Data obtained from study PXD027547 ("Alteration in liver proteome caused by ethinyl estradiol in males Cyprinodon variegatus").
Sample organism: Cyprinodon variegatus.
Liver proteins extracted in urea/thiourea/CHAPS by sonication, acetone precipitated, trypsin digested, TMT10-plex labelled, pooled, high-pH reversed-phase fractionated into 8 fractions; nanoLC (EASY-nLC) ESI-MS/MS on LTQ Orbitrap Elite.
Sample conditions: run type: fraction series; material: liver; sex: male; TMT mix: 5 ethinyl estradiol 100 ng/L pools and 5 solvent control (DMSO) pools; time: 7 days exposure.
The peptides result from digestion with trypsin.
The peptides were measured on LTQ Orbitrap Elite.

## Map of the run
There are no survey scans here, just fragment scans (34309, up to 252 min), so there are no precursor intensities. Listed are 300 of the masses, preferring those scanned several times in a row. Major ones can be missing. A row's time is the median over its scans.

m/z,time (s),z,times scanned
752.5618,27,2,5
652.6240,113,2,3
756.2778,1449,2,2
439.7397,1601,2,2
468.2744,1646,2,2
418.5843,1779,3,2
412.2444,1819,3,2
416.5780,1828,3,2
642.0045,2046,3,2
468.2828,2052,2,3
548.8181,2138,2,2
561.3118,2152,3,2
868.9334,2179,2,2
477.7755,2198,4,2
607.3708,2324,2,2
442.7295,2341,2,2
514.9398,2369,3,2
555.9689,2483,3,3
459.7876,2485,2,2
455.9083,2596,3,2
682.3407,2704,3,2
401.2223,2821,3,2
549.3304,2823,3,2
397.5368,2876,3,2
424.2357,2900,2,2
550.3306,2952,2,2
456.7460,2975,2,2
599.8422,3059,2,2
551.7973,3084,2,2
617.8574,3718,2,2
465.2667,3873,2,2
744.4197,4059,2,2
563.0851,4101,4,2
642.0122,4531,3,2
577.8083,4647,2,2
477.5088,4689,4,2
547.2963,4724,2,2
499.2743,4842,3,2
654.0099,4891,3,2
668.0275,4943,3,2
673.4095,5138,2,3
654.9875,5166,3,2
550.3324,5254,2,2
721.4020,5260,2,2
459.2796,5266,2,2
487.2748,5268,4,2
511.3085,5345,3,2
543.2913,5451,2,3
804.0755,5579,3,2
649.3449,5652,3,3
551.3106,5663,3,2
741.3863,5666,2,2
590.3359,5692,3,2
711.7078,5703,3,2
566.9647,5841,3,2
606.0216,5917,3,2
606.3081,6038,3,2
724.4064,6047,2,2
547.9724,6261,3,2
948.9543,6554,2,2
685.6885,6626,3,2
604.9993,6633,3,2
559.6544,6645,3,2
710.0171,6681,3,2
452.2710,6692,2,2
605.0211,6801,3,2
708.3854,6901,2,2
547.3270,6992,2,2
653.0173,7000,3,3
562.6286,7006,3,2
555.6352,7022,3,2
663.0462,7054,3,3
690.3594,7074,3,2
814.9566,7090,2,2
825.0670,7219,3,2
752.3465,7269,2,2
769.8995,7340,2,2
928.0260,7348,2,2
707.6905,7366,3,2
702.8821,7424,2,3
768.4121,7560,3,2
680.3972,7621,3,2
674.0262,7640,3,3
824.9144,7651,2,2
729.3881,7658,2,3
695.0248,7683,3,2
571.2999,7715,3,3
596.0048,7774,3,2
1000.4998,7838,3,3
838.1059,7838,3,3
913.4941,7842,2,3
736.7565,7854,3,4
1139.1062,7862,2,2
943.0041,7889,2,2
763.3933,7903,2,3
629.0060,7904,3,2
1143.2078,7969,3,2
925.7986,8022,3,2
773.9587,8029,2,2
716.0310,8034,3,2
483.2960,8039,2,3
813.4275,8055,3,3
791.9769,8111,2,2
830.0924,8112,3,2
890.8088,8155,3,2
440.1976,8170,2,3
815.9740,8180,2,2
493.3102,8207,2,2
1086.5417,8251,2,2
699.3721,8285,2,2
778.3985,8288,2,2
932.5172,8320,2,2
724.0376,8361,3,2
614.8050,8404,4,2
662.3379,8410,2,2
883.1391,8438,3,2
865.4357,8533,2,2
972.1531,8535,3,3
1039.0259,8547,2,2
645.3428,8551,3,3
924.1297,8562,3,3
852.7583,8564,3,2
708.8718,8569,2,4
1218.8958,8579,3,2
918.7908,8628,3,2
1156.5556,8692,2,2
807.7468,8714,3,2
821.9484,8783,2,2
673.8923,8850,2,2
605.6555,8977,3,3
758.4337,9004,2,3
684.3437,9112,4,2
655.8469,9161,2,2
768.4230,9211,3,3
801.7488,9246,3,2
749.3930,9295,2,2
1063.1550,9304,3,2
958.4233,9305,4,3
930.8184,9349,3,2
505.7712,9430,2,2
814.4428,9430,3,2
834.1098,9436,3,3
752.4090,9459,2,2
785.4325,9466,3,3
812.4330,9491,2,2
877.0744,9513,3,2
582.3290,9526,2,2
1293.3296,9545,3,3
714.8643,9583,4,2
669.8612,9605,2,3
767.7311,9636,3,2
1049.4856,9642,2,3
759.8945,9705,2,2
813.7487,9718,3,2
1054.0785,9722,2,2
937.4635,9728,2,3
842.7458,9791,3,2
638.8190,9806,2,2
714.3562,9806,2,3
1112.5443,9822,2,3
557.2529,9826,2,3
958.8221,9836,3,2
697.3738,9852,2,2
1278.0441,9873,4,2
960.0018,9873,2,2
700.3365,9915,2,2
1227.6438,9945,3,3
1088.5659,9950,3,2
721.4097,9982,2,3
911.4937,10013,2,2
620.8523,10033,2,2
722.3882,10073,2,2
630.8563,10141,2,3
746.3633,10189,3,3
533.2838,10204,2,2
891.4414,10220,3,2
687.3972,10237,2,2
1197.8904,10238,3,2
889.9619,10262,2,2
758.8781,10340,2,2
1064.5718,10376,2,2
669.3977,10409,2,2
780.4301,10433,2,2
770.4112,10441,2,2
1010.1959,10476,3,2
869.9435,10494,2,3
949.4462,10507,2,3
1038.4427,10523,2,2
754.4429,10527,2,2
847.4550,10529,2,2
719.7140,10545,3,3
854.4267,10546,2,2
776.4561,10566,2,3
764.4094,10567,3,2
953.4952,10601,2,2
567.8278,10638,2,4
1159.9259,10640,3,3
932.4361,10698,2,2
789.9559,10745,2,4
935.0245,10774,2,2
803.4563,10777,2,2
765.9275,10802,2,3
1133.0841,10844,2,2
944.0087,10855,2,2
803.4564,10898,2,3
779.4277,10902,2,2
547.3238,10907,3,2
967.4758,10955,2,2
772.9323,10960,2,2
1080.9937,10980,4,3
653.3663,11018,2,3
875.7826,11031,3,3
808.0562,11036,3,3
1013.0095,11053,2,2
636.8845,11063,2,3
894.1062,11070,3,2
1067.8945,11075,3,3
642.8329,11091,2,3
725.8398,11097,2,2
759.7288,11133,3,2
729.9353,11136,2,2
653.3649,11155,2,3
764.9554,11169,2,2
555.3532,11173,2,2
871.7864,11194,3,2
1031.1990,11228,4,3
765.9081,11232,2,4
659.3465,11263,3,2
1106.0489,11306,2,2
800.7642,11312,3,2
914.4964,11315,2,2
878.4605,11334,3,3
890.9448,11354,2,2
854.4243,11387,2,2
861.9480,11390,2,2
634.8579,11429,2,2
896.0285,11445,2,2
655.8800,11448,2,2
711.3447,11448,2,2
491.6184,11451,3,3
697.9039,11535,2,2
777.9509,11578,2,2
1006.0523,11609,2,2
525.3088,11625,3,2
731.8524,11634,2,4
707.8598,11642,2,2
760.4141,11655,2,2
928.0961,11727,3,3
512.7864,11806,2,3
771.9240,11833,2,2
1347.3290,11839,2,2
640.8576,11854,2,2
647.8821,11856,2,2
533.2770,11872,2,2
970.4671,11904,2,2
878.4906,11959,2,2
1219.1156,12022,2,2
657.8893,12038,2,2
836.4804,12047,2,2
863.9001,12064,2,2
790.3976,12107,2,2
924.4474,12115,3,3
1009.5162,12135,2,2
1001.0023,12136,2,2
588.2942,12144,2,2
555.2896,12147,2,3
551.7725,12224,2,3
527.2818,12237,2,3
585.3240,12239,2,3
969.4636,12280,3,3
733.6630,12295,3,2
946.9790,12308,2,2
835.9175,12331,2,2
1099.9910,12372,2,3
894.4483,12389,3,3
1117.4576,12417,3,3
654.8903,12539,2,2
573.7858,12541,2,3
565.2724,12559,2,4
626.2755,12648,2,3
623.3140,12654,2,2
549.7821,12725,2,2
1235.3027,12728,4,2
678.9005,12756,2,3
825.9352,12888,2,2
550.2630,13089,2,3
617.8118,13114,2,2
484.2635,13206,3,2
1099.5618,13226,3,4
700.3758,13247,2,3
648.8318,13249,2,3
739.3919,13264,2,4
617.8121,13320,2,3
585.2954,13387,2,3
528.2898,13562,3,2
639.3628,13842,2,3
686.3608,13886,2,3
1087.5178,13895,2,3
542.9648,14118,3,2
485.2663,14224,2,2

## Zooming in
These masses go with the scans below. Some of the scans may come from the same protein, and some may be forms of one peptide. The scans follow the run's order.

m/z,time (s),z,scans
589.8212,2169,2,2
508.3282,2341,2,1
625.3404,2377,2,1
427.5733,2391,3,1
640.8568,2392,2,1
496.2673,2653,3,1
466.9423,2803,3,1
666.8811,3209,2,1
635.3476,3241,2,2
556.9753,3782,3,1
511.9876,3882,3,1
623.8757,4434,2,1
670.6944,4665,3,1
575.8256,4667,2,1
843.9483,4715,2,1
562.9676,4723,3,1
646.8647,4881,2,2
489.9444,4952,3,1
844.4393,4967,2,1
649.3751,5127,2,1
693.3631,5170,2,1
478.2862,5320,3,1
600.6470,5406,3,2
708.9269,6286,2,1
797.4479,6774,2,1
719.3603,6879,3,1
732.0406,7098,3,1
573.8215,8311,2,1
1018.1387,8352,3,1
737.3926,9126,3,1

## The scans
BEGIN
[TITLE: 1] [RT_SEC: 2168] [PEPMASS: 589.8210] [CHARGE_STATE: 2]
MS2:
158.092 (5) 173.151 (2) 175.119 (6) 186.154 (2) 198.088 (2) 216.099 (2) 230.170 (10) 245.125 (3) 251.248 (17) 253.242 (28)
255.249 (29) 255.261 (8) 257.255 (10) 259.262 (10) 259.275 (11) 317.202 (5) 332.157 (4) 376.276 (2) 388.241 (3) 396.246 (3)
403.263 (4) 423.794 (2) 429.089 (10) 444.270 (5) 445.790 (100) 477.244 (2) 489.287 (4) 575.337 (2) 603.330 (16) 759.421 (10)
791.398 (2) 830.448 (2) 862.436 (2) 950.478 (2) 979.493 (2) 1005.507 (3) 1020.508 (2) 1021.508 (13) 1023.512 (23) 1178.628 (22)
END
Peak annotations: 1178.628: parent, 603.330: b4, 230.170: intact tag, 759.421: b6, 175.119: y1, 317.202: b1, 158.092: y1-NH3, 332.157: y3-NH3, 489.287: b3, 388.241: b2, 245.125: y2-NH3, 862.436: y9, 575.337: a4, 791.398: y8, 830.448: b7, 477.244: y5
Rank 1: (+229.16)-SATNVGASSR (firm, 99%)
Protein: Protein transport protein Sec61 subunit beta (A0A3Q2CQE6)

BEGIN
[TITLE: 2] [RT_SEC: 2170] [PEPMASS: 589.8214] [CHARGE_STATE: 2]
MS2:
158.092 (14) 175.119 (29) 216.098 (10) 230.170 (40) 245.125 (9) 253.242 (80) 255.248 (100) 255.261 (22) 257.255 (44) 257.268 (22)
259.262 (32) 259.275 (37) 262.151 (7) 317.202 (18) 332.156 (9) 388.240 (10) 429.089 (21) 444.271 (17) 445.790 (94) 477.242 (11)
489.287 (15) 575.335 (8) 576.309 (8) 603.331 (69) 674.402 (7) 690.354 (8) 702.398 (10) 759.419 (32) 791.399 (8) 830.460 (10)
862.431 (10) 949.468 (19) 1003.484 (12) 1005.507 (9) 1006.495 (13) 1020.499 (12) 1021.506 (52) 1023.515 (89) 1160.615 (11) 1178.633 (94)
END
The same precursor as scan 1 and at about the same time. Shared peaks include that scan's b3, b4, b6, b7, y1, y5, y8 and y9.
Peak annotations: 1178.633: parent, 603.331: b4, 230.170: intact tag, 759.419: b6, 175.119: y1, 317.202: b1, 489.287: b3, 158.092: y1-NH3, 477.242: y5, 388.240: b2, 216.098: int. GAS, 702.398: b5, 862.431: y9, 830.460: b7, 245.125: y2-NH3, 332.156: y3-NH3, 576.309: y6, 791.399: y8, 690.354: y7, 575.335: a4, 262.151: y2, 674.402: a5
Rank 1: (+229.16)-SATNVGASSR (firm, 99%)
Protein: Protein transport protein Sec61 subunit beta (A0A3Q2CQE6)

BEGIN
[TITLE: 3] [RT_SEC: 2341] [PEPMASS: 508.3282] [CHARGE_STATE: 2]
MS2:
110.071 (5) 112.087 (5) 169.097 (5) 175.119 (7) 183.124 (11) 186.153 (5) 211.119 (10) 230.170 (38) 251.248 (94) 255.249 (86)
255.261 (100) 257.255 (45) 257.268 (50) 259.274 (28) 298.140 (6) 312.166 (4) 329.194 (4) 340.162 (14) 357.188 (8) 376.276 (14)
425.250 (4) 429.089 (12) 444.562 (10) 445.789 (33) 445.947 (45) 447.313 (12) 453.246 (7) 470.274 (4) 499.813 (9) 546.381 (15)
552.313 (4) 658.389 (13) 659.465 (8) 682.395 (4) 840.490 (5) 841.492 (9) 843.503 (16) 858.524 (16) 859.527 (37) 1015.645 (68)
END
Peak annotations: 1015.645: parent, 230.170: intact tag, 546.381: y3, 340.162: b3-NH3, 376.276: y1, 447.313: y2, 211.119: b2-NH3, 499.813: parent-NH3²⁺, 357.188: b3, 659.465: y4, 453.246: b4-NH3, 112.087: imm(R-NH3), 552.313: b5-NH3, 470.274: b4, 329.194: a3
Rank 1: RAEIVAK(+229.16) (fair, 80%) or another sequence or form (speculative, 20%)
Protein: Multifunctional fusion protein (A0A3Q2EDG7), if the peptide is right

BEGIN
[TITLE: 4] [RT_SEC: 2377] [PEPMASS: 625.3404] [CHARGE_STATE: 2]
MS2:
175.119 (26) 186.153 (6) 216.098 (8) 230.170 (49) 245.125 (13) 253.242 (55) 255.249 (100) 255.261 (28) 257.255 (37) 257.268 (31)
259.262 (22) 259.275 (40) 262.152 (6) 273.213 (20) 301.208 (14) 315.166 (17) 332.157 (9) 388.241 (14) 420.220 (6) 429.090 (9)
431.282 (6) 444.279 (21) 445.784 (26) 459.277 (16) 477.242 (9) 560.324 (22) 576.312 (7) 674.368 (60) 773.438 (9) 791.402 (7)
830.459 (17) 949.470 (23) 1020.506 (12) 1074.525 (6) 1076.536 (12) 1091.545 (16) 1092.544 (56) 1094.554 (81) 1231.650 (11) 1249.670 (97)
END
Against scan 2, the neutral mass is about 71.04 Da heavier. Recurring here: scan 2's y1, y2, y5, y6 and y8. Shifted by that mass: scan 2's b1 to 388.241 (b2 here), b2 to 459.277 (b3 here), b3 to 560.324 (b4 here), b4 to 674.368 (b5 here), b5 to 773.438 (b6 here).
Peak annotations: 1249.670: parent, 674.368: b5, 230.170: intact tag, 175.119: y1, 949.470: y10, 560.324: b4, 273.213: a1, 315.166: int. TNV, 830.459: b7, 459.277: b3, 301.208: b1, 388.241: b2, 245.125: y2-NH3, 332.157: y3-NH3, 477.242: y5, 773.438: b6, 216.098: int. GAS, 791.402: y8, 576.312: y6, 262.152: y2, 420.220: y4, 431.282: a3
Rank 1: (+229.16)-ASATNVGASSR (firm, 99%)
Protein: Protein transport protein Sec61 subunit beta (A0A3Q2CQE6)

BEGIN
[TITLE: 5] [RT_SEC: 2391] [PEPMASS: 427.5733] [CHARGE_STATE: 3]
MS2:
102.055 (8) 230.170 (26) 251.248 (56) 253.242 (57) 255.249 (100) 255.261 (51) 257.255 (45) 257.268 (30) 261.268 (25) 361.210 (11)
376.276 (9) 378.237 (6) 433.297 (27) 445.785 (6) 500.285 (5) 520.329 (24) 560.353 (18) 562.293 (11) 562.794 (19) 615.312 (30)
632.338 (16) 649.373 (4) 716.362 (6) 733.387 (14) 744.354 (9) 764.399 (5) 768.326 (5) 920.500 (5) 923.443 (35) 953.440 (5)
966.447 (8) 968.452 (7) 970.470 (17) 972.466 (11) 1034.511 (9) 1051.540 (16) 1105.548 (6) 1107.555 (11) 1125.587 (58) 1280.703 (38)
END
Peak annotations: 1280.703: parent, 615.312: b3-NH3, 433.297: y2, 230.170: intact tag, 520.329: y3, 632.338: b3, 361.210: b1, 744.354: b4-NH3, 376.276: y1, 102.055: imm(E), 764.399: y5, 920.500: y6, 500.285: b2-NH3, 649.373: y4
Rank 1: (+229.16)-MRDESGK(+229.16) (firm, 99%)
Protein: Solute carrier family 25 member 1 (A0A3Q2DTK1)

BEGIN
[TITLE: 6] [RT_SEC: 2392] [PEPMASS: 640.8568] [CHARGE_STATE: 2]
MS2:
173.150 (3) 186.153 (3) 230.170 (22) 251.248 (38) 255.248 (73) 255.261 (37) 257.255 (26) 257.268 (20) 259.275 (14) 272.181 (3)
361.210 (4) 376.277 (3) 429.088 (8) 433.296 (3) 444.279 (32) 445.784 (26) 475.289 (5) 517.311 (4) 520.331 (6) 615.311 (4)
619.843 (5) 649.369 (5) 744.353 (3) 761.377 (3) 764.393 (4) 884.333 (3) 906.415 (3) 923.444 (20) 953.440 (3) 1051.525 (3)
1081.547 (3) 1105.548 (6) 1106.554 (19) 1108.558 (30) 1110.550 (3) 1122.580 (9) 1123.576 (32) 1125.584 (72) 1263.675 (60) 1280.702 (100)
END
The same neutral mass as scan 5, in a different charge state and at about the same time. Shared peaks include scan 5's b1, y1, y2, y3, y4 and y5.
Peak annotations: 1280.702: parent, 230.170: intact tag, 520.331: y3, 649.369: y4, 764.393: y5, 615.311: b3-NH3, 361.210: b1, 517.311: b2, 433.296: y2, 744.353: b4-NH3, 761.377: b4, 376.277: y1
Rank 1: (+229.16)-MRDESGK(+229.16) (good, 90%)
Protein: Solute carrier family 25 member 1 (A0A3Q2DTK1)

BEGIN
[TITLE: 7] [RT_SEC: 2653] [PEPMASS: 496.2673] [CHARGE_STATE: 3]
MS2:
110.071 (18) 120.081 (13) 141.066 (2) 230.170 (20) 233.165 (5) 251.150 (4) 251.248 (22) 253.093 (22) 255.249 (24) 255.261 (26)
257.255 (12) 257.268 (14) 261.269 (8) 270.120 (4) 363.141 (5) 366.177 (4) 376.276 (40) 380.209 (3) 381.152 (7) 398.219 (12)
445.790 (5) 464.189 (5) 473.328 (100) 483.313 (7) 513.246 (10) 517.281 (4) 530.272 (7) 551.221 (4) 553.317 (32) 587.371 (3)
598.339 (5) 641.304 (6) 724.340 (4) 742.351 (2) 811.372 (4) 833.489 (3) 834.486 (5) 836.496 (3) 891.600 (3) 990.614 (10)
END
Peak annotations: 473.328: y2, 376.276: y1, 253.093: int. HD, 230.170: intact tag, 110.071: imm(H), 120.081: imm(F), 398.219: b3, 513.246: b4, 381.152: int. HDQ, 641.304: b5, 233.165: a2, 251.150: int. IH, 811.372: b7-H2O, 366.177: int. IHD, 724.340: b6-H2O, 380.209: b3-H2O, 587.371: y3, 742.351: b6
Rank 1: FIHDQTSANPK(+229.16) (firm, 99%)
Protein: Solute carrier family 25 member 1 (A0A3Q2DTK1)

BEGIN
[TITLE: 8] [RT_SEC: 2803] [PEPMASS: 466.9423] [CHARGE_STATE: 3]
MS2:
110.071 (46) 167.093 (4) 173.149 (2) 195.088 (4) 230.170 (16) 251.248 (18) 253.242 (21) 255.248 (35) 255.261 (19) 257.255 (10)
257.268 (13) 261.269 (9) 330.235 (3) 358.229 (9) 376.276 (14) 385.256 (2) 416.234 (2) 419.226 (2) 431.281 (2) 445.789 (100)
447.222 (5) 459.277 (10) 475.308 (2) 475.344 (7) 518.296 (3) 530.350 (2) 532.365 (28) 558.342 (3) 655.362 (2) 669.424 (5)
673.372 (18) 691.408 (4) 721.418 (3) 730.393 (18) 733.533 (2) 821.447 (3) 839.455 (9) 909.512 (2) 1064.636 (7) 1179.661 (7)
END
Peak annotations: 110.071: imm(H), 532.365: y3, 673.372: b4, 730.393: b5, 230.170: intact tag, 376.276: y1, 459.277: b2, 358.229: b1, 475.344: y2, 669.424: y4, 330.235: a1, 558.342: b3, 530.350: a3, 431.281: a2, 655.362: b4-H2O
Rank 1: (+229.16)-QTVN(+0.98)GHGVK(+229.16) (firm, 99%)
Protein: Solute carrier family 25 member 1 (A0A3Q2DTK1)

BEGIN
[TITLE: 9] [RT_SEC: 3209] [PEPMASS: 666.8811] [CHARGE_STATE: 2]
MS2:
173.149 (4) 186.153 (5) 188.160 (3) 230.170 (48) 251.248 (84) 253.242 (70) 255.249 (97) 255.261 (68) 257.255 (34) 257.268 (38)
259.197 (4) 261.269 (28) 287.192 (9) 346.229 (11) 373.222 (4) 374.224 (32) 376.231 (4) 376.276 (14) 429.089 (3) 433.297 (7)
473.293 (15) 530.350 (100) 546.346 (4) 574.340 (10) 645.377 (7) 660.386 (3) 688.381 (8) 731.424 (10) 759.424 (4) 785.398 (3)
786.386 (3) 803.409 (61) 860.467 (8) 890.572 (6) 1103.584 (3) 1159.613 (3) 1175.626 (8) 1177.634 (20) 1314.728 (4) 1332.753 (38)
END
Peak annotations: 530.350: y3, 803.409: b6, 230.170: intact tag, 1332.753: parent, 374.224: b2, 473.293: b3, 376.276: y1, 346.229: a2, 574.340: b4, 287.192: b1, 688.381: b5, 860.467: y6, 645.377: y4, 433.297: y2, 259.197: a1, 759.424: y5, 546.346: a4, 660.386: a5, 786.386: b6-NH3, 785.398: b6-H2O
Rank 1: (+229.16)-GSVTNDPGK(+229.16) (firm, 99%)
Protein: Sterol carrier protein 2 (A0A3Q2CYW3)

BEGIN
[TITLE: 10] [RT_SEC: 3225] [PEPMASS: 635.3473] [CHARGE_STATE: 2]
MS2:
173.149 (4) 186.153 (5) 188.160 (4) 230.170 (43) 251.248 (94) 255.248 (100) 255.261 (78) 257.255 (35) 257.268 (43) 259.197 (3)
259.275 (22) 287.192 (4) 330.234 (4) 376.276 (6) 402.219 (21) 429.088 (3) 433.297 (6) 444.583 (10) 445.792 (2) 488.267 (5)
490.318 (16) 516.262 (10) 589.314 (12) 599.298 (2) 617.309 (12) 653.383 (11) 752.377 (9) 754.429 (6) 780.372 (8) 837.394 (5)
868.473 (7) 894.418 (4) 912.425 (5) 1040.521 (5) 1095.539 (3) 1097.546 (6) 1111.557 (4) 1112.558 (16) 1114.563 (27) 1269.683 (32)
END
Peak annotations: 230.170: intact tag, 1269.683: parent, 402.219: b2, 490.318: y3, 589.314: a4, 617.309: b4, 653.383: y4, 516.262: b3, 752.377: a5, 780.372: b5, 868.473: y6, 433.297: y2, 754.429: y5, 376.276: y1, 488.267: a3, 837.394: b6, 894.418: b7, 287.192: b1, 259.197: a1, 599.298: b4-H2O
Rank 1: (+229.16)-GDNTYGGK(+229.16) (firm, 99%)
Protein: Sterol carrier protein 2 (A0A3Q2CYW3)

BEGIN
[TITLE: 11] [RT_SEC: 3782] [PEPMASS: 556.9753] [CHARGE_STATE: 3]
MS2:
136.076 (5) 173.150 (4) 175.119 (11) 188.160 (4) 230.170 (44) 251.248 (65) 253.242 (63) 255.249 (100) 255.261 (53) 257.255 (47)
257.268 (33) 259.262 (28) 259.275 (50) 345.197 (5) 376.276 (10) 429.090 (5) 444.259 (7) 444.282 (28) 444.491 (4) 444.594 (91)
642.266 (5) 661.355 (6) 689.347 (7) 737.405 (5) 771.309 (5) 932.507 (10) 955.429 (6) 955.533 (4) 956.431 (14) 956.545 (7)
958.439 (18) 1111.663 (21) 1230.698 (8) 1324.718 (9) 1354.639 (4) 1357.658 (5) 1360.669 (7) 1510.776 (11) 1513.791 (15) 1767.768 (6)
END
Peak annotations: 230.170: intact tag, 376.276: y1, 932.507: b4, 1324.718: y7, 345.197: b1, 737.405: y4
Rank 1: (+229.16)-DDK(+229.16)DTMEK(+229.16) (good, 90%)
Protein: small monomeric GTPase (A0A3Q2DB59)

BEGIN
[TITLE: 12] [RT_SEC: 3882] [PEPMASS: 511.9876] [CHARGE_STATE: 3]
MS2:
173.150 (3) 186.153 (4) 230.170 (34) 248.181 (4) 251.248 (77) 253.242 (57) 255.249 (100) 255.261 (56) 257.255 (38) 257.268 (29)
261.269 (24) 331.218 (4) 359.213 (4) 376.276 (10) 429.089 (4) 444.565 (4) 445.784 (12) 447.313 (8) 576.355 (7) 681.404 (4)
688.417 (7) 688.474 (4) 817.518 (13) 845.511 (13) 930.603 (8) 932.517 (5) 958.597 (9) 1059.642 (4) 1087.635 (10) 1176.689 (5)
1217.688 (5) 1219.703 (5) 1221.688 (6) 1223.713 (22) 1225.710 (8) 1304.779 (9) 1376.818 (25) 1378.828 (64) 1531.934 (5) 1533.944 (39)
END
Peak annotations: 1533.944: parent, 230.170: intact tag, 845.511: b3, 817.518: a3, 376.276: y1, 1087.635: b5, 958.597: b4, 930.603: a4, 447.313: y2, 576.355: y3, 331.218: a1, 359.213: b1, 688.474: a2, 1059.642: a5
Rank 1: (+229.16)-EK(+229.16)ELEAK(+229.16) (fair, 65%) or another sequence or form (speculative, 35%)
Protein: Flotillin (A0A3Q2G6T6), if the peptide is right

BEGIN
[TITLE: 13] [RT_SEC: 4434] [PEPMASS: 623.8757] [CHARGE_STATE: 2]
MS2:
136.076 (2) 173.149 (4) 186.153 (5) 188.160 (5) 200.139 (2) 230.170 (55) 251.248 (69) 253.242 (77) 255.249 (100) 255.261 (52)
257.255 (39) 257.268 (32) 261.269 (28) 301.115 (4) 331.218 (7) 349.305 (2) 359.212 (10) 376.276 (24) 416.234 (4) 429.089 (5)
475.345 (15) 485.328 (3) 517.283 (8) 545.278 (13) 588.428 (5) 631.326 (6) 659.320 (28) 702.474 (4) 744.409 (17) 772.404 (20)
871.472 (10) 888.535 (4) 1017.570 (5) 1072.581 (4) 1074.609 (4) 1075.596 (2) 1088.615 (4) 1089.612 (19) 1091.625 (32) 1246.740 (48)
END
Peak annotations: 230.170: intact tag, 1246.740: parent, 659.320: b4, 376.276: y1, 772.404: b5, 744.409: a5, 475.345: y2, 545.278: b3, 359.212: b1, 871.472: b6, 517.283: a3, 331.218: a1, 631.326: a4, 588.428: y3, 416.234: b2, 888.535: y6, 702.474: y4
Rank 1: (+229.16)-EGENLVK(+229.16) (firm, 99%)
Protein: Sterol carrier protein 2 (A0A3Q2CYW3)

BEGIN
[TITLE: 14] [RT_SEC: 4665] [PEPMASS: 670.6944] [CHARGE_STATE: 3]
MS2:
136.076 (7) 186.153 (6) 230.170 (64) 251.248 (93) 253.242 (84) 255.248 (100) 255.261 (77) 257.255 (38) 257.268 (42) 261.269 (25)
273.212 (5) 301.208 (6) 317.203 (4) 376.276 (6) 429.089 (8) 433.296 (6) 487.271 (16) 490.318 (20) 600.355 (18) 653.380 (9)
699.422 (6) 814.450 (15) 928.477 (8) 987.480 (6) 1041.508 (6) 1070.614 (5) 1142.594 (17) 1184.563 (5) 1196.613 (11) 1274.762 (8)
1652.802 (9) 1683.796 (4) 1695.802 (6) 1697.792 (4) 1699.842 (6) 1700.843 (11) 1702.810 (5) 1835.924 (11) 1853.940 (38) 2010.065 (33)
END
Compared with scan 10, the neutral mass is about 740.38 Da heavier. Shared peaks include scan 10's y1, y2, y3 and y4. Shifted by that mass: scan 10's b2 to 1142.594 (b9 here).
Peak annotations: 230.170: intact tag, 2010.065: parent, 490.318: y3, 600.355: b4, 1142.594: b9, 487.271: b3, 814.450: b6, 1196.613: y9, 653.380: y4, 136.076: imm(Y), 433.296: y2, 699.422: b5, 376.276: y1, 301.208: b1, 273.212: a1
Rank 1: (+229.16)-AGELVDRGDNTYGGK(+229.16) (firm, 99%)
Protein: Sterol carrier protein 2 (A0A3Q2CYW3)

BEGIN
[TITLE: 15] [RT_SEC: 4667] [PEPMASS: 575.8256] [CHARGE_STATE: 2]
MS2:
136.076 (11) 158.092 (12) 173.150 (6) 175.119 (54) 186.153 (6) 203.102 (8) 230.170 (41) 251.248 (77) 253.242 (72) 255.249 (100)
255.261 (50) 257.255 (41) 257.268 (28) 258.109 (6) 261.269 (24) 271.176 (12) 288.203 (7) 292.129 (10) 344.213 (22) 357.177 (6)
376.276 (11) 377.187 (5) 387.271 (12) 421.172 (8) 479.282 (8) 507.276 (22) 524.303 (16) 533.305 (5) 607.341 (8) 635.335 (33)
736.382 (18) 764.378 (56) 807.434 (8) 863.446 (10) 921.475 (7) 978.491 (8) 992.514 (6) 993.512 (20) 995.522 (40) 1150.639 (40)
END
Peak annotations: 764.378: b4, 175.119: y1, 230.170: intact tag, 1150.639: parent, 635.335: b3, 507.276: b2, 344.213: b1, 736.382: a4, 387.271: y3, 271.176: y2-NH3, 158.092: y1-NH3, 136.076: imm(Y), 863.446: b5, 479.282: a2, 421.172: int. YQE, 807.434: y6, 607.341: a3, 288.203: y2, 357.177: int. QEV
Rank 1: (+229.16)-NYQEVLR (firm, 99%)
Protein: Multifunctional fusion protein (A0A3Q2EDG7)

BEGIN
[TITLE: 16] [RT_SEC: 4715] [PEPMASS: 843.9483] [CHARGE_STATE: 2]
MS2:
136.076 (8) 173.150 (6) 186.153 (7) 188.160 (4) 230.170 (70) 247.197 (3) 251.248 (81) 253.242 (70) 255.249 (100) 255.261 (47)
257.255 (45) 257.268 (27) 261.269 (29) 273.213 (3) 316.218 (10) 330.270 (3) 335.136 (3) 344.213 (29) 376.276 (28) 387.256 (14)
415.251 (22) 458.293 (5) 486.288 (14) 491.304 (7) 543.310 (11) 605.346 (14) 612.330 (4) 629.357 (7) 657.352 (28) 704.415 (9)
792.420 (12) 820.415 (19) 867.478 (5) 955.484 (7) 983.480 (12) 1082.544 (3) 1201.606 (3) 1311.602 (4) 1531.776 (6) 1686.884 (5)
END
Peak annotations: 230.170: intact tag, 344.213: b1, 657.352: b5, 376.276: y1, 415.251: b2, 820.415: b6, 387.256: a2, 605.346: y3, 486.288: b3, 792.420: a6, 983.480: b7, 543.310: b4, 316.218: a1, 704.415: y4, 136.076: imm(Y), 629.357: a5, 491.304: y2, 955.484: a7, 867.478: y5, 1686.884: parent, 458.293: a3, 335.136: int. GNY, 1201.606: y8, 1082.544: b8
Rank 1: (+229.16)-NAAGNYYVNDK(+229.16) (firm, 99%)
Protein: Multifunctional fusion protein (A0A3Q2EDG7)

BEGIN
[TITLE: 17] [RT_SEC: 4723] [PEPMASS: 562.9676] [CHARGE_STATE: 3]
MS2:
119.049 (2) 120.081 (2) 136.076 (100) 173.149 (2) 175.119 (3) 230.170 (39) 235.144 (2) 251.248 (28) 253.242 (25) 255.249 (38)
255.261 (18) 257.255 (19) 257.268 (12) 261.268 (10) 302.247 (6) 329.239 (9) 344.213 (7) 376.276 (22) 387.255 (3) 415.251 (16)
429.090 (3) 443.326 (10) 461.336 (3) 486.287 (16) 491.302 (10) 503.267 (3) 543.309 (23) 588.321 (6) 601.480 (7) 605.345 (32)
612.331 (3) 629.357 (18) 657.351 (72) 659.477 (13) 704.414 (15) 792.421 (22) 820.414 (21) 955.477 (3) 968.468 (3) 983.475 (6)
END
The same neutral mass as scan 16, at another charge and at about the same time. Shared peaks include scan 16's b4, b5, b6, b7, y1, y2, y3 and y4.
Peak annotations: 136.076: imm(Y), 657.351: b5, 230.170: intact tag, 605.345: y3, 543.309: b4, 792.421: a6, 376.276: y1, 820.414: b6, 629.357: a5, 486.287: b3, 415.251: b2, 704.414: y4, 491.302: y2, 344.213: b1, 983.475: b7, 588.321: y3-NH3, 387.255: a2, 955.477: a7
Rank 1: (+229.16)-NAAGNYYVNDK(+229.16) (firm, 99%)
Protein: Multifunctional fusion protein (A0A3Q2EDG7)

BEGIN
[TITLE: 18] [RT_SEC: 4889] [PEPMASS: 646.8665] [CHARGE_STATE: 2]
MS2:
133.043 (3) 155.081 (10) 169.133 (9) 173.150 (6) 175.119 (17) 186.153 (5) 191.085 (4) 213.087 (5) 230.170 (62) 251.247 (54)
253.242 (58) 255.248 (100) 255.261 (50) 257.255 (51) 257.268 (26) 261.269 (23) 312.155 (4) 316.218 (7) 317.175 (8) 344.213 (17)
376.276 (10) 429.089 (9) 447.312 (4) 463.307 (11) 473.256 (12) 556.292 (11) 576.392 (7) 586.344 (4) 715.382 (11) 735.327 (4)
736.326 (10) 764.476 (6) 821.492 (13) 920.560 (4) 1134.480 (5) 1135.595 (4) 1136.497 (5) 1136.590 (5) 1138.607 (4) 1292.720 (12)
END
Peak annotations: 230.170: intact tag, 344.213: b1, 473.256: b2, 1292.720: parent, 715.382: b4, 376.276: y1, 316.218: a1, 447.312: y2, 586.344: b3
Rank 1: (+229.16)-NEIEMAK(+229.16) (good, 85%) or another sequence or form (speculative, 15%)
Protein: Flotillin (A0A3Q2G6T6)

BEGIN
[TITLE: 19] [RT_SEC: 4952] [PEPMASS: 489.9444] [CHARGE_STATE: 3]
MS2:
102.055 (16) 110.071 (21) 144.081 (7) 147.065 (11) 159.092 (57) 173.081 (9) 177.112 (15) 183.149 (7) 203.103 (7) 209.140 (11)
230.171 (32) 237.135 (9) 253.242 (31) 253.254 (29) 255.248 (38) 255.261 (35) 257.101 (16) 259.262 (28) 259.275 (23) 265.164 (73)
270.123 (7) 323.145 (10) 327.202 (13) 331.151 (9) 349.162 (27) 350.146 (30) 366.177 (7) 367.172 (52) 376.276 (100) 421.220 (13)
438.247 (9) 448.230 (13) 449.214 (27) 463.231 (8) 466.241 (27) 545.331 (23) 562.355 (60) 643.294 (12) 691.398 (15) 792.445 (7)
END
Peak annotations: 376.276: y1, 562.355: y2, 159.092: imm(W), 367.172: b3, 230.171: intact tag, 350.146: b3-NH3, 349.162: b3-H2O, 449.214: b4-NH3, 466.241: b4, 545.331: y2-NH3, 110.071: imm(H), 102.055: imm(E), 691.398: y3, 448.230: b4-H2O, 209.140: int. HV-CO, 237.135: int. HV, 438.247: a4, 792.445: y4
Rank 1: QTHVPLTEWK(+229.16) (firm, 99%)
Protein: Multifunctional fusion protein (A0A3Q2EDG7)

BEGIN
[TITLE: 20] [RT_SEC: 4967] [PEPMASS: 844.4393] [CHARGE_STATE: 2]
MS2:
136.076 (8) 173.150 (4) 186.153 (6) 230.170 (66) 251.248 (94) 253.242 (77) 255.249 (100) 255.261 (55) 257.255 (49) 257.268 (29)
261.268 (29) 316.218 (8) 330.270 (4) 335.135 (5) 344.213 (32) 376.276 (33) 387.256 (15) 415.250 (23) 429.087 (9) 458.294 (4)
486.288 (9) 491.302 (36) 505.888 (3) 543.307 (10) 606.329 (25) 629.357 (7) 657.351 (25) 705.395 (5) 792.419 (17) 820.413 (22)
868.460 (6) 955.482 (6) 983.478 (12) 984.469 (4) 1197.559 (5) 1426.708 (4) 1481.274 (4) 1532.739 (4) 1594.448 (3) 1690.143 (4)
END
Relative to scan 16, the neutral mass is about 0.98 Da heavier. The peaks in common include that scan's b2, b3, b4, b5, b6, b7, y1 and y2. Moved by the same mass: scan 16's y3 to 606.329, y4 to 705.395, y5 to 868.460.
Peak annotations: 230.170: intact tag, 491.302: y2, 376.276: y1, 344.213: b1, 606.329: y3, 657.351: b5, 415.250: b2, 820.413: b6, 792.419: a6, 387.256: a2, 983.478: b7, 543.307: b4, 486.288: b3, 316.218: a1, 136.076: imm(Y), 629.357: a5, 868.460: y5, 955.482: a7, 335.135: int. GNY, 705.395: y4, 458.294: a3
Rank 1: (+229.16)-NAAGNYYVN(+0.98)DK(+229.16) (firm, 99%)
Protein: Multifunctional fusion protein (A0A3Q2EDG7)

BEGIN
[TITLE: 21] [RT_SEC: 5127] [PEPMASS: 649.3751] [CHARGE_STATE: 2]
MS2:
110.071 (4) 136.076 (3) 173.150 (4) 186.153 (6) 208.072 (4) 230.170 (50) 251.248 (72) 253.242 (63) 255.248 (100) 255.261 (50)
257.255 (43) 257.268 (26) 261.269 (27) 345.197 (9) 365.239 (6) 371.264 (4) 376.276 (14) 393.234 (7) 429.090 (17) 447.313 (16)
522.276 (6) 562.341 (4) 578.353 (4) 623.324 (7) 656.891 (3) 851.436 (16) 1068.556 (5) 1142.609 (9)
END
Peak annotations: 230.170: intact tag, 447.313: y2, 851.436: b5, 376.276: y1, 623.324: b3, 393.234: b1, 365.239: a1, 522.276: b2, 562.341: y3, 136.076: imm(Y)
Rank 1: (+229.16)-YETLDAK(+229.16) (good, 90%)
Protein: ATP-dependent zinc metalloprotease YME1L1 (A0A3Q2DEY9)

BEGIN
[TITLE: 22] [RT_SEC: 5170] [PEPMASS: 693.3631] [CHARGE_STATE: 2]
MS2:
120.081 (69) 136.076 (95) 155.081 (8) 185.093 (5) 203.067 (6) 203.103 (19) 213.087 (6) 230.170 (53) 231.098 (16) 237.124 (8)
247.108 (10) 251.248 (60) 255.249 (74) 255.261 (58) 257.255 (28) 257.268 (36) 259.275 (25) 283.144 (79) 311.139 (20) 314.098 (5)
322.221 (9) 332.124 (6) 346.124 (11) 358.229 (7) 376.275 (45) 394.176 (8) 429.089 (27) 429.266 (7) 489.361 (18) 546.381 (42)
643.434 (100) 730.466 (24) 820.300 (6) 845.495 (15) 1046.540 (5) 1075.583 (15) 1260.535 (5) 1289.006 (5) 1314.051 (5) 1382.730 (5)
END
Peak annotations: 643.434: y4, 136.076: imm(Y), 283.144: a2, 120.081: imm(F), 230.170: intact tag, 376.275: y1, 546.381: y3, 730.466: y5, 311.139: b2, 203.103: int. TE-CO, 489.361: y2, 231.098: int. TE, 1075.583: y8, 845.495: y6, 346.124: int. TED, 155.081: int. PG, 394.176: b3-H2O, 213.087: int. TE-H2O, 203.067: int. DS, 185.093: int. SP
Rank 1: FYTEDSPGLK(+229.16) (firm, 99%)
Protein: Protein transport protein Sec61 subunit beta (A0A3Q2CQE6)

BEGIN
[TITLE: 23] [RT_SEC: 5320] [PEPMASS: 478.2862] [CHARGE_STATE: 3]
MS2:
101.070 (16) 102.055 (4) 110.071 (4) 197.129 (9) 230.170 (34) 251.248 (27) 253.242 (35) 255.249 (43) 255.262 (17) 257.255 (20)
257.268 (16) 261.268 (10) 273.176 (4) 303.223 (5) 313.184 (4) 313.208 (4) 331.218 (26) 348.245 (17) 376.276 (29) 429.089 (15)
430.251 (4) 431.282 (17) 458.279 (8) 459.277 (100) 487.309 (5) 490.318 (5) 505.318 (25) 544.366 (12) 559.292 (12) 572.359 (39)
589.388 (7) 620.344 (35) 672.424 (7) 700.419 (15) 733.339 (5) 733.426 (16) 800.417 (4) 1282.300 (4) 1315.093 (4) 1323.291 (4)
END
Peak annotations: 459.277: b2, 572.359: b3, 620.344: y3, 230.170: intact tag, 376.276: y1, 331.218: b1, 505.318: y2, 431.282: a2, 733.426: y4, 101.070: imm(Q), 700.419: b4, 544.366: a3, 672.424: a4, 487.309: y2-H2O, 303.223: a1, 102.055: imm(E)
Rank 1: (+229.16)-TQLQLDEK(+229.16) (firm, 99%)
Protein: Solute carrier family 25 member 1 (A0A3Q2DTK1)

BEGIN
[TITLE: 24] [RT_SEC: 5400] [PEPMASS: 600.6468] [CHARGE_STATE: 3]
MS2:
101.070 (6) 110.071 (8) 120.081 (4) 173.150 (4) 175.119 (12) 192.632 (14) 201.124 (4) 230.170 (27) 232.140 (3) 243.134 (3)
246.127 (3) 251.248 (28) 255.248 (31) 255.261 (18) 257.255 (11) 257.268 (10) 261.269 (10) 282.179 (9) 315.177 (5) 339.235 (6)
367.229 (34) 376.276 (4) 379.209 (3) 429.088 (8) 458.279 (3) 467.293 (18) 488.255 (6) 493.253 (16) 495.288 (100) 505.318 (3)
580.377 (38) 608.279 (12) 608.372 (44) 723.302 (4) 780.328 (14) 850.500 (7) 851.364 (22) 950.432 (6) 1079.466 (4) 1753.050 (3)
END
Peak annotations: 495.288: b2, 608.372: b3, 580.377: a3, 367.229: b1, 230.170: intact tag, 851.364: y8, 467.293: a2, 493.253: y4, 780.328: y7, 608.279: y5, 175.119: y1, 110.071: imm(H), 850.500: b5, 950.432: y9, 101.070: imm(Q), 339.235: a1, 723.302: y6, 120.081: imm(F), 1079.466: y10, 232.140: y2, 379.209: y3, 243.134: int. IE
Rank 1: (+229.16)-HQIIEVAGDDNFGR (firm, 99%)
Protein: Rho GTPase-activating protein 1-like (A0A3Q2CZL5)

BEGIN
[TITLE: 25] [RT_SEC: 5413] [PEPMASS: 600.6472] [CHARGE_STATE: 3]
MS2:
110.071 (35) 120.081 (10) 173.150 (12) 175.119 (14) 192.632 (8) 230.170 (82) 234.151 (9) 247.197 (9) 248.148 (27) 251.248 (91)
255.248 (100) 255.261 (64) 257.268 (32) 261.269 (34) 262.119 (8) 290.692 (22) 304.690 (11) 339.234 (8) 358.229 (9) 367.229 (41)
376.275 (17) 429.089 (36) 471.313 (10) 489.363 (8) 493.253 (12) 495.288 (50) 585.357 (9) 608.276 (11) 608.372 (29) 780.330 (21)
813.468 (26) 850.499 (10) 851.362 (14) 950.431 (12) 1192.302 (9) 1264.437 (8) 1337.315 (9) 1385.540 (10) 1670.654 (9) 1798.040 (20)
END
Same precursor as scan 24 and at about the same time. The peaks in common include scan 24's b3, b5, y1, y4, y5, y7, y8 and y9.
Peak annotations: 230.170: intact tag, 495.288: b2, 367.229: b1, 110.071: imm(H), 608.372: b3, 248.148: b2²⁺, 780.330: y7, 851.362: y8, 175.119: y1, 950.431: y9, 493.253: y4, 608.276: y5, 304.690: b3²⁺, 120.081: imm(F), 850.499: b5, 339.234: a1
Rank 1: (+229.16)-HQIIEVAGDDNFGR (firm, 99%)
Protein: Rho GTPase-activating protein 1-like (A0A3Q2CZL5)

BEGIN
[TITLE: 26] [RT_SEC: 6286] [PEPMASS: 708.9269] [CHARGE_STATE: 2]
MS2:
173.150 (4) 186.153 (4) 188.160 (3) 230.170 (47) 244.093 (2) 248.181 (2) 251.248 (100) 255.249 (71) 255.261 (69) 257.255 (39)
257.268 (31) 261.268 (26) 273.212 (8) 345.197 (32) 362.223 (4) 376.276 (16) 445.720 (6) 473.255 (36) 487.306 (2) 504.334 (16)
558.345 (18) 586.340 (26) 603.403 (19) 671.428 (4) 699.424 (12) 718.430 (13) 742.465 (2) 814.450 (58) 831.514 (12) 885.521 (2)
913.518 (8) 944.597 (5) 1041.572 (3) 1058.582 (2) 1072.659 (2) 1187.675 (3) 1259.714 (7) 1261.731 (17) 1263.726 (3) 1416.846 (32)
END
Peak annotations: 814.450: b5, 230.170: intact tag, 473.255: b2, 1416.846: parent, 345.197: b1, 586.340: b3, 603.403: y3, 558.345: a3, 376.276: y1, 504.334: y2, 718.430: y4, 831.514: y5, 699.424: b4, 913.518: b6, 944.597: y6, 671.428: a4, 1041.572: b7, 1072.659: y7, 885.521: a6, 487.306: y2-NH3
Rank 1: (+229.16)-DQLLDVQK(+229.16) (firm, 99%)
Protein: Multifunctional fusion protein (A0A3Q2EDG7)

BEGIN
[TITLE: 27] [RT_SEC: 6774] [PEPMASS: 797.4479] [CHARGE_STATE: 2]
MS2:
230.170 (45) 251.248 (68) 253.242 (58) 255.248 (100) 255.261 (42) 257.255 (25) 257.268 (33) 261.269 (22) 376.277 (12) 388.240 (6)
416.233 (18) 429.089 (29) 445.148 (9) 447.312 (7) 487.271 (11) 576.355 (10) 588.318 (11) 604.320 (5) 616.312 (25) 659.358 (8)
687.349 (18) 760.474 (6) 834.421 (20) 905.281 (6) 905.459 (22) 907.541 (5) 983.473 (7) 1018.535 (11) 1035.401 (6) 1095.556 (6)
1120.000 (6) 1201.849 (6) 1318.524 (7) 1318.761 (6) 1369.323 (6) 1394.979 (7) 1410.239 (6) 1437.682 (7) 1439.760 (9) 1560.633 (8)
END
Peak annotations: 230.170: intact tag, 616.312: b4, 905.459: b7, 834.421: b6, 416.233: b2, 687.349: b5, 376.277: y1, 487.271: b3, 588.318: a4, 1018.535: b8, 576.355: y3, 659.358: a5, 447.312: y2, 388.240: a2, 760.474: y5, 907.541: y6
Rank 1: (+229.16)-GEAEAFALEAK(+229.16) (firm, 99%)
Protein: Flotillin (A0A3Q2G6T6)

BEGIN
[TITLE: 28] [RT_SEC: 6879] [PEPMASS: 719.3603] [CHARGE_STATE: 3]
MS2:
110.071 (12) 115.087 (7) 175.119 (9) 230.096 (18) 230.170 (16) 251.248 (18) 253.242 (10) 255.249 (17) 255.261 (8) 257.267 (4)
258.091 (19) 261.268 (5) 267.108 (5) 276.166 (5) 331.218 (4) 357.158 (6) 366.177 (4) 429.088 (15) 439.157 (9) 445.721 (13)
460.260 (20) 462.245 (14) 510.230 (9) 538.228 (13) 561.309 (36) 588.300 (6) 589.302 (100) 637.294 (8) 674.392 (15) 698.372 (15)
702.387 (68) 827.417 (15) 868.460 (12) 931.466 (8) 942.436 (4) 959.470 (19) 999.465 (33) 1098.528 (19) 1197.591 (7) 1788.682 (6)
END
Peak annotations: 589.302: b3, 702.387: b4, 561.309: y4, 999.465: y8, 460.260: b2, 258.091: int. PC(+57.02), 1098.528: y9, 959.470: b6, 230.096: int. PC(+57.02)-CO, 230.170: intact tag, 674.392: a4, 698.372: y5, 827.417: y6, 462.245: y3, 110.071: imm(H), 439.157: int. GDEH, 175.119: y1, 1197.591: y10, 357.158: int. PC(+57.02)V, 267.108: int. EH, 276.166: y2, 942.436: y7, 366.177: int. EHV, 331.218: b1
Rank 1: (+229.16)-TEEIPC(+57.02)VVGDEHVWTR (firm, 99%)
Protein: Multifunctional fusion protein (A0A3Q2EDG7)

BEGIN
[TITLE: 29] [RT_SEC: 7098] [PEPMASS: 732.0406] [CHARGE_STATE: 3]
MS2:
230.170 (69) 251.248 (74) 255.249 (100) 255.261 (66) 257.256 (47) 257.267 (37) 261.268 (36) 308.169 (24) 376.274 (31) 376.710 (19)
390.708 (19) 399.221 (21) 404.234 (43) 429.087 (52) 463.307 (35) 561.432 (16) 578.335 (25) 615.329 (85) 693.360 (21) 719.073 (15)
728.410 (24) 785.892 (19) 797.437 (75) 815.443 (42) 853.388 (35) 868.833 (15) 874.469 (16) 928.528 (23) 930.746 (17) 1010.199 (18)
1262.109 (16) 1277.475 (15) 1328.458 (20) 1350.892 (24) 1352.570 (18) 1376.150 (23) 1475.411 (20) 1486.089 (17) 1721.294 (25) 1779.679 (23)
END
Peak annotations: 615.329: b4, 797.437: b6-H2O, 230.170: intact tag, 404.234: b2, 815.443: b6, 463.307: y2, 853.388: y5, 376.274: y1, 578.335: y3, 728.410: b5, 928.528: b7, 693.360: y4
Rank 1: (+229.16)-SSPNLSIIAGGN(+0.98)C(+57.02)DDSK(+229.16) (good, 90%)
Protein: Multifunctional fusion protein (A0A3Q2EDG7)

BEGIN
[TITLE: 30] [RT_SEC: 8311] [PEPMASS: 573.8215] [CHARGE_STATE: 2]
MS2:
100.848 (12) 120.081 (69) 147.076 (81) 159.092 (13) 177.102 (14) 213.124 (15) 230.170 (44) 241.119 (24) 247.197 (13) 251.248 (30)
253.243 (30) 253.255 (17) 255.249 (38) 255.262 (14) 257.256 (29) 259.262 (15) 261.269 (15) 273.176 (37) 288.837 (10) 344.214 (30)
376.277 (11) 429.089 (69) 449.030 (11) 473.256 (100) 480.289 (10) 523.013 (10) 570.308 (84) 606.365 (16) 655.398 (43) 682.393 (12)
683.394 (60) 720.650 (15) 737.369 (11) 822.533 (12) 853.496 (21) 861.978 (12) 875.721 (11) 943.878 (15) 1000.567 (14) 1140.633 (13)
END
Peak annotations: 473.256: b2, 570.308: b3, 147.076: y1, 120.081: imm(F), 683.394: b4, 230.170: intact tag, 655.398: a4, 344.214: b1, 853.496: b6, 1000.567: b7
Rank 1: (+229.16)-NEPILGFQ (firm, 98%)
Protein: Multifunctional fusion protein (A0A3Q2EDG7)

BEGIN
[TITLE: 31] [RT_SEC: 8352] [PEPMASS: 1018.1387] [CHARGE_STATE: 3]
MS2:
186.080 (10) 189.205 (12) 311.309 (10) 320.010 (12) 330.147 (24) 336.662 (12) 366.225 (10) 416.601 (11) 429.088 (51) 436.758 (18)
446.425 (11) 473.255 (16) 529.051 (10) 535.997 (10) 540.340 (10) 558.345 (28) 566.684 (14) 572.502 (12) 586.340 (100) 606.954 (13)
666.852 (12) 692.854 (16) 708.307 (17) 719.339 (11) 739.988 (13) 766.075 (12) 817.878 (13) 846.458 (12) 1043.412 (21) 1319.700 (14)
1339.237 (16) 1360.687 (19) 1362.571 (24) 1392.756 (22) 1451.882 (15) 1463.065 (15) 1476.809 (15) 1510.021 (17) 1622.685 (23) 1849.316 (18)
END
Peak annotations: 586.340: b4, 558.345: a4, 1362.571: y12, 1043.412: y9, 1360.687: b11, 708.307: y6, 473.255: b3, 846.458: b6
Rank 1: (+229.16)-DAGIPYSAVEQAC(+57.02)VGYVYGDSTC(+57.02)GQR (good, 90%)
Protein: Sterol carrier protein 2 (A0A3Q2CYW3)

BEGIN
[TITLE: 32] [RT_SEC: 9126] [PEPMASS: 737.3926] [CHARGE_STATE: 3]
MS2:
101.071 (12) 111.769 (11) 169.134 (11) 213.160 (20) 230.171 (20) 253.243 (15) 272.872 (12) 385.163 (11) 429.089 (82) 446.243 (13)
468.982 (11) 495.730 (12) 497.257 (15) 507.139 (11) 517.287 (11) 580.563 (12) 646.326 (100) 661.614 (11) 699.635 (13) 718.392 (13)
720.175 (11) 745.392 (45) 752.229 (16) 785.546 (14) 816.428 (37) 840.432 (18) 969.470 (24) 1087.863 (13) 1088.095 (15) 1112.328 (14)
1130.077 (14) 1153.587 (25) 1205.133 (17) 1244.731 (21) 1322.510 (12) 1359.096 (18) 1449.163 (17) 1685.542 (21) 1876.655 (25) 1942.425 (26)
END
Peak annotations: 646.326: b4, 745.392: b5, 816.428: b6, 1153.587: y10, 969.470: y8, 230.171: intact tag, 840.432: y7, 497.257: y4, 446.243: b2, 101.071: imm(Q), 517.287: b3
Rank 1: (+229.16)-SEAEVAQIALETLEGHQR (firm, 99%)
Protein: Flotillin (A0A3Q2G6T6)

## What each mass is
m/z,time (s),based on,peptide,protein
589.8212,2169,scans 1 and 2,(+229.16)-SATNVGASSR,Protein transport protein Sec61 subunit beta (A0A3Q2CQE6)
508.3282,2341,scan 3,RAEIVAK(+229.16) (uncertain),"Multifunctional fusion protein (A0A3Q2EDG7), if the peptide is right"
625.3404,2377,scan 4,(+229.16)-ASATNVGASSR,Protein transport protein Sec61 subunit beta (A0A3Q2CQE6)
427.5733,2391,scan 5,(+229.16)-MRDESGK(+229.16),Solute carrier family 25 member 1 (A0A3Q2DTK1)
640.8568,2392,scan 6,(+229.16)-MRDESGK(+229.16),Solute carrier family 25 member 1 (A0A3Q2DTK1)
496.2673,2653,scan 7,FIHDQTSANPK(+229.16),Solute carrier family 25 member 1 (A0A3Q2DTK1)
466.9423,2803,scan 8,(+229.16)-QTVN(+0.98)GHGVK(+229.16),Solute carrier family 25 member 1 (A0A3Q2DTK1)
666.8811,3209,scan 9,(+229.16)-GSVTNDPGK(+229.16),Sterol carrier protein 2 (A0A3Q2CYW3)
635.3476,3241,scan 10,(+229.16)-GDNTYGGK(+229.16),Sterol carrier protein 2 (A0A3Q2CYW3)
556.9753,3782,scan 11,(+229.16)-DDK(+229.16)DTMEK(+229.16),small monomeric GTPase (A0A3Q2DB59)
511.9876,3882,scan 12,(+229.16)-EK(+229.16)ELEAK(+229.16) (uncertain),"Flotillin (A0A3Q2G6T6), if the peptide is right"
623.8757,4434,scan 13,(+229.16)-EGENLVK(+229.16),Sterol carrier protein 2 (A0A3Q2CYW3)
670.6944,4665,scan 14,(+229.16)-AGELVDRGDNTYGGK(+229.16),Sterol carrier protein 2 (A0A3Q2CYW3)
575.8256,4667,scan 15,(+229.16)-NYQEVLR,Multifunctional fusion protein (A0A3Q2EDG7)
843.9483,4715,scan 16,(+229.16)-NAAGNYYVNDK(+229.16),Multifunctional fusion protein (A0A3Q2EDG7)
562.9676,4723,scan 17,(+229.16)-NAAGNYYVNDK(+229.16),Multifunctional fusion protein (A0A3Q2EDG7)
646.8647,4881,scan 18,(+229.16)-NEIEMAK(+229.16),Flotillin (A0A3Q2G6T6)
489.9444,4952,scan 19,QTHVPLTEWK(+229.16),Multifunctional fusion protein (A0A3Q2EDG7)
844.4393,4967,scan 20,(+229.16)-NAAGNYYVN(+0.98)DK(+229.16),Multifunctional fusion protein (A0A3Q2EDG7)
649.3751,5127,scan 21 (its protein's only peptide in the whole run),(+229.16)-YETLDAK(+229.16),ATP-dependent zinc metalloprotease YME1L1 (A0A3Q2DEY9) (rests on one peptide)
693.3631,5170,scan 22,FYTEDSPGLK(+229.16),Protein transport protein Sec61 subunit beta (A0A3Q2CQE6)
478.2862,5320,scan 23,(+229.16)-TQLQLDEK(+229.16),Solute carrier family 25 member 1 (A0A3Q2DTK1)
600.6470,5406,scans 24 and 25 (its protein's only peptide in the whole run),(+229.16)-HQIIEVAGDDNFGR,Rho GTPase-activating protein 1-like (A0A3Q2CZL5) (rests on one peptide)
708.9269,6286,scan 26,(+229.16)-DQLLDVQK(+229.16),Multifunctional fusion protein (A0A3Q2EDG7)
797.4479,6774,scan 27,(+229.16)-GEAEAFALEAK(+229.16),Flotillin (A0A3Q2G6T6)
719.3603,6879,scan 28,(+229.16)-TEEIPC(+57.02)VVGDEHVWTR,Multifunctional fusion protein (A0A3Q2EDG7)
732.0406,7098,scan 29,(+229.16)-SSPNLSIIAGGN(+0.98)C(+57.02)DDSK(+229.16),Multifunctional fusion protein (A0A3Q2EDG7)
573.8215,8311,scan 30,(+229.16)-NEPILGFQ,Multifunctional fusion protein (A0A3Q2EDG7)
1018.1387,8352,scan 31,(+229.16)-DAGIPYSAVEQAC(+57.02)VGYVYGDSTC(+57.02)GQR,Sterol carrier protein 2 (A0A3Q2CYW3)
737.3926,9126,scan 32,(+229.16)-SEAEVAQIALETLEGHQR,Flotillin (A0A3Q2G6T6)

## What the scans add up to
- Scans 1, 2, 4 and 22: 3 peptides of Protein transport protein Sec61 subunit beta (A0A3Q2CQE6). These scans cover residues 6-16 and 59-68 of its 97 residues.
- Scans 5, 6, 7, 8 and 23: 4 peptides of Solute carrier family 25 member 1 (A0A3Q2DTK1). These scans cover residues 57-64, 79-87, 118-124 and 156-166 of its 317 residues.
- Scans 9, 10, 13, 14 and 31: 5 peptides of Sterol carrier protein 2 (A0A3Q2CYW3). These scans cover residues 41-66, 319-333, 438-444 and 474-482 of its 538 residues.
- Scans 15, 16, 17, 19, 20, 26, 28, 29 and 30: 7 peptides of Multifunctional fusion protein (A0A3Q2EDG7). These scans cover residues 27-34, 54-69, 359-366, 402-418, 455-461, 492-502 and 542-551 of its 556 residues. Scan 3 may belong here too.
- Scans 18, 27 and 32: 3 peptides of Flotillin (A0A3Q2G6T6). These scans cover residues 92-109, 205-211 and 320-330 of its 427 residues. Scan 12 may belong here too.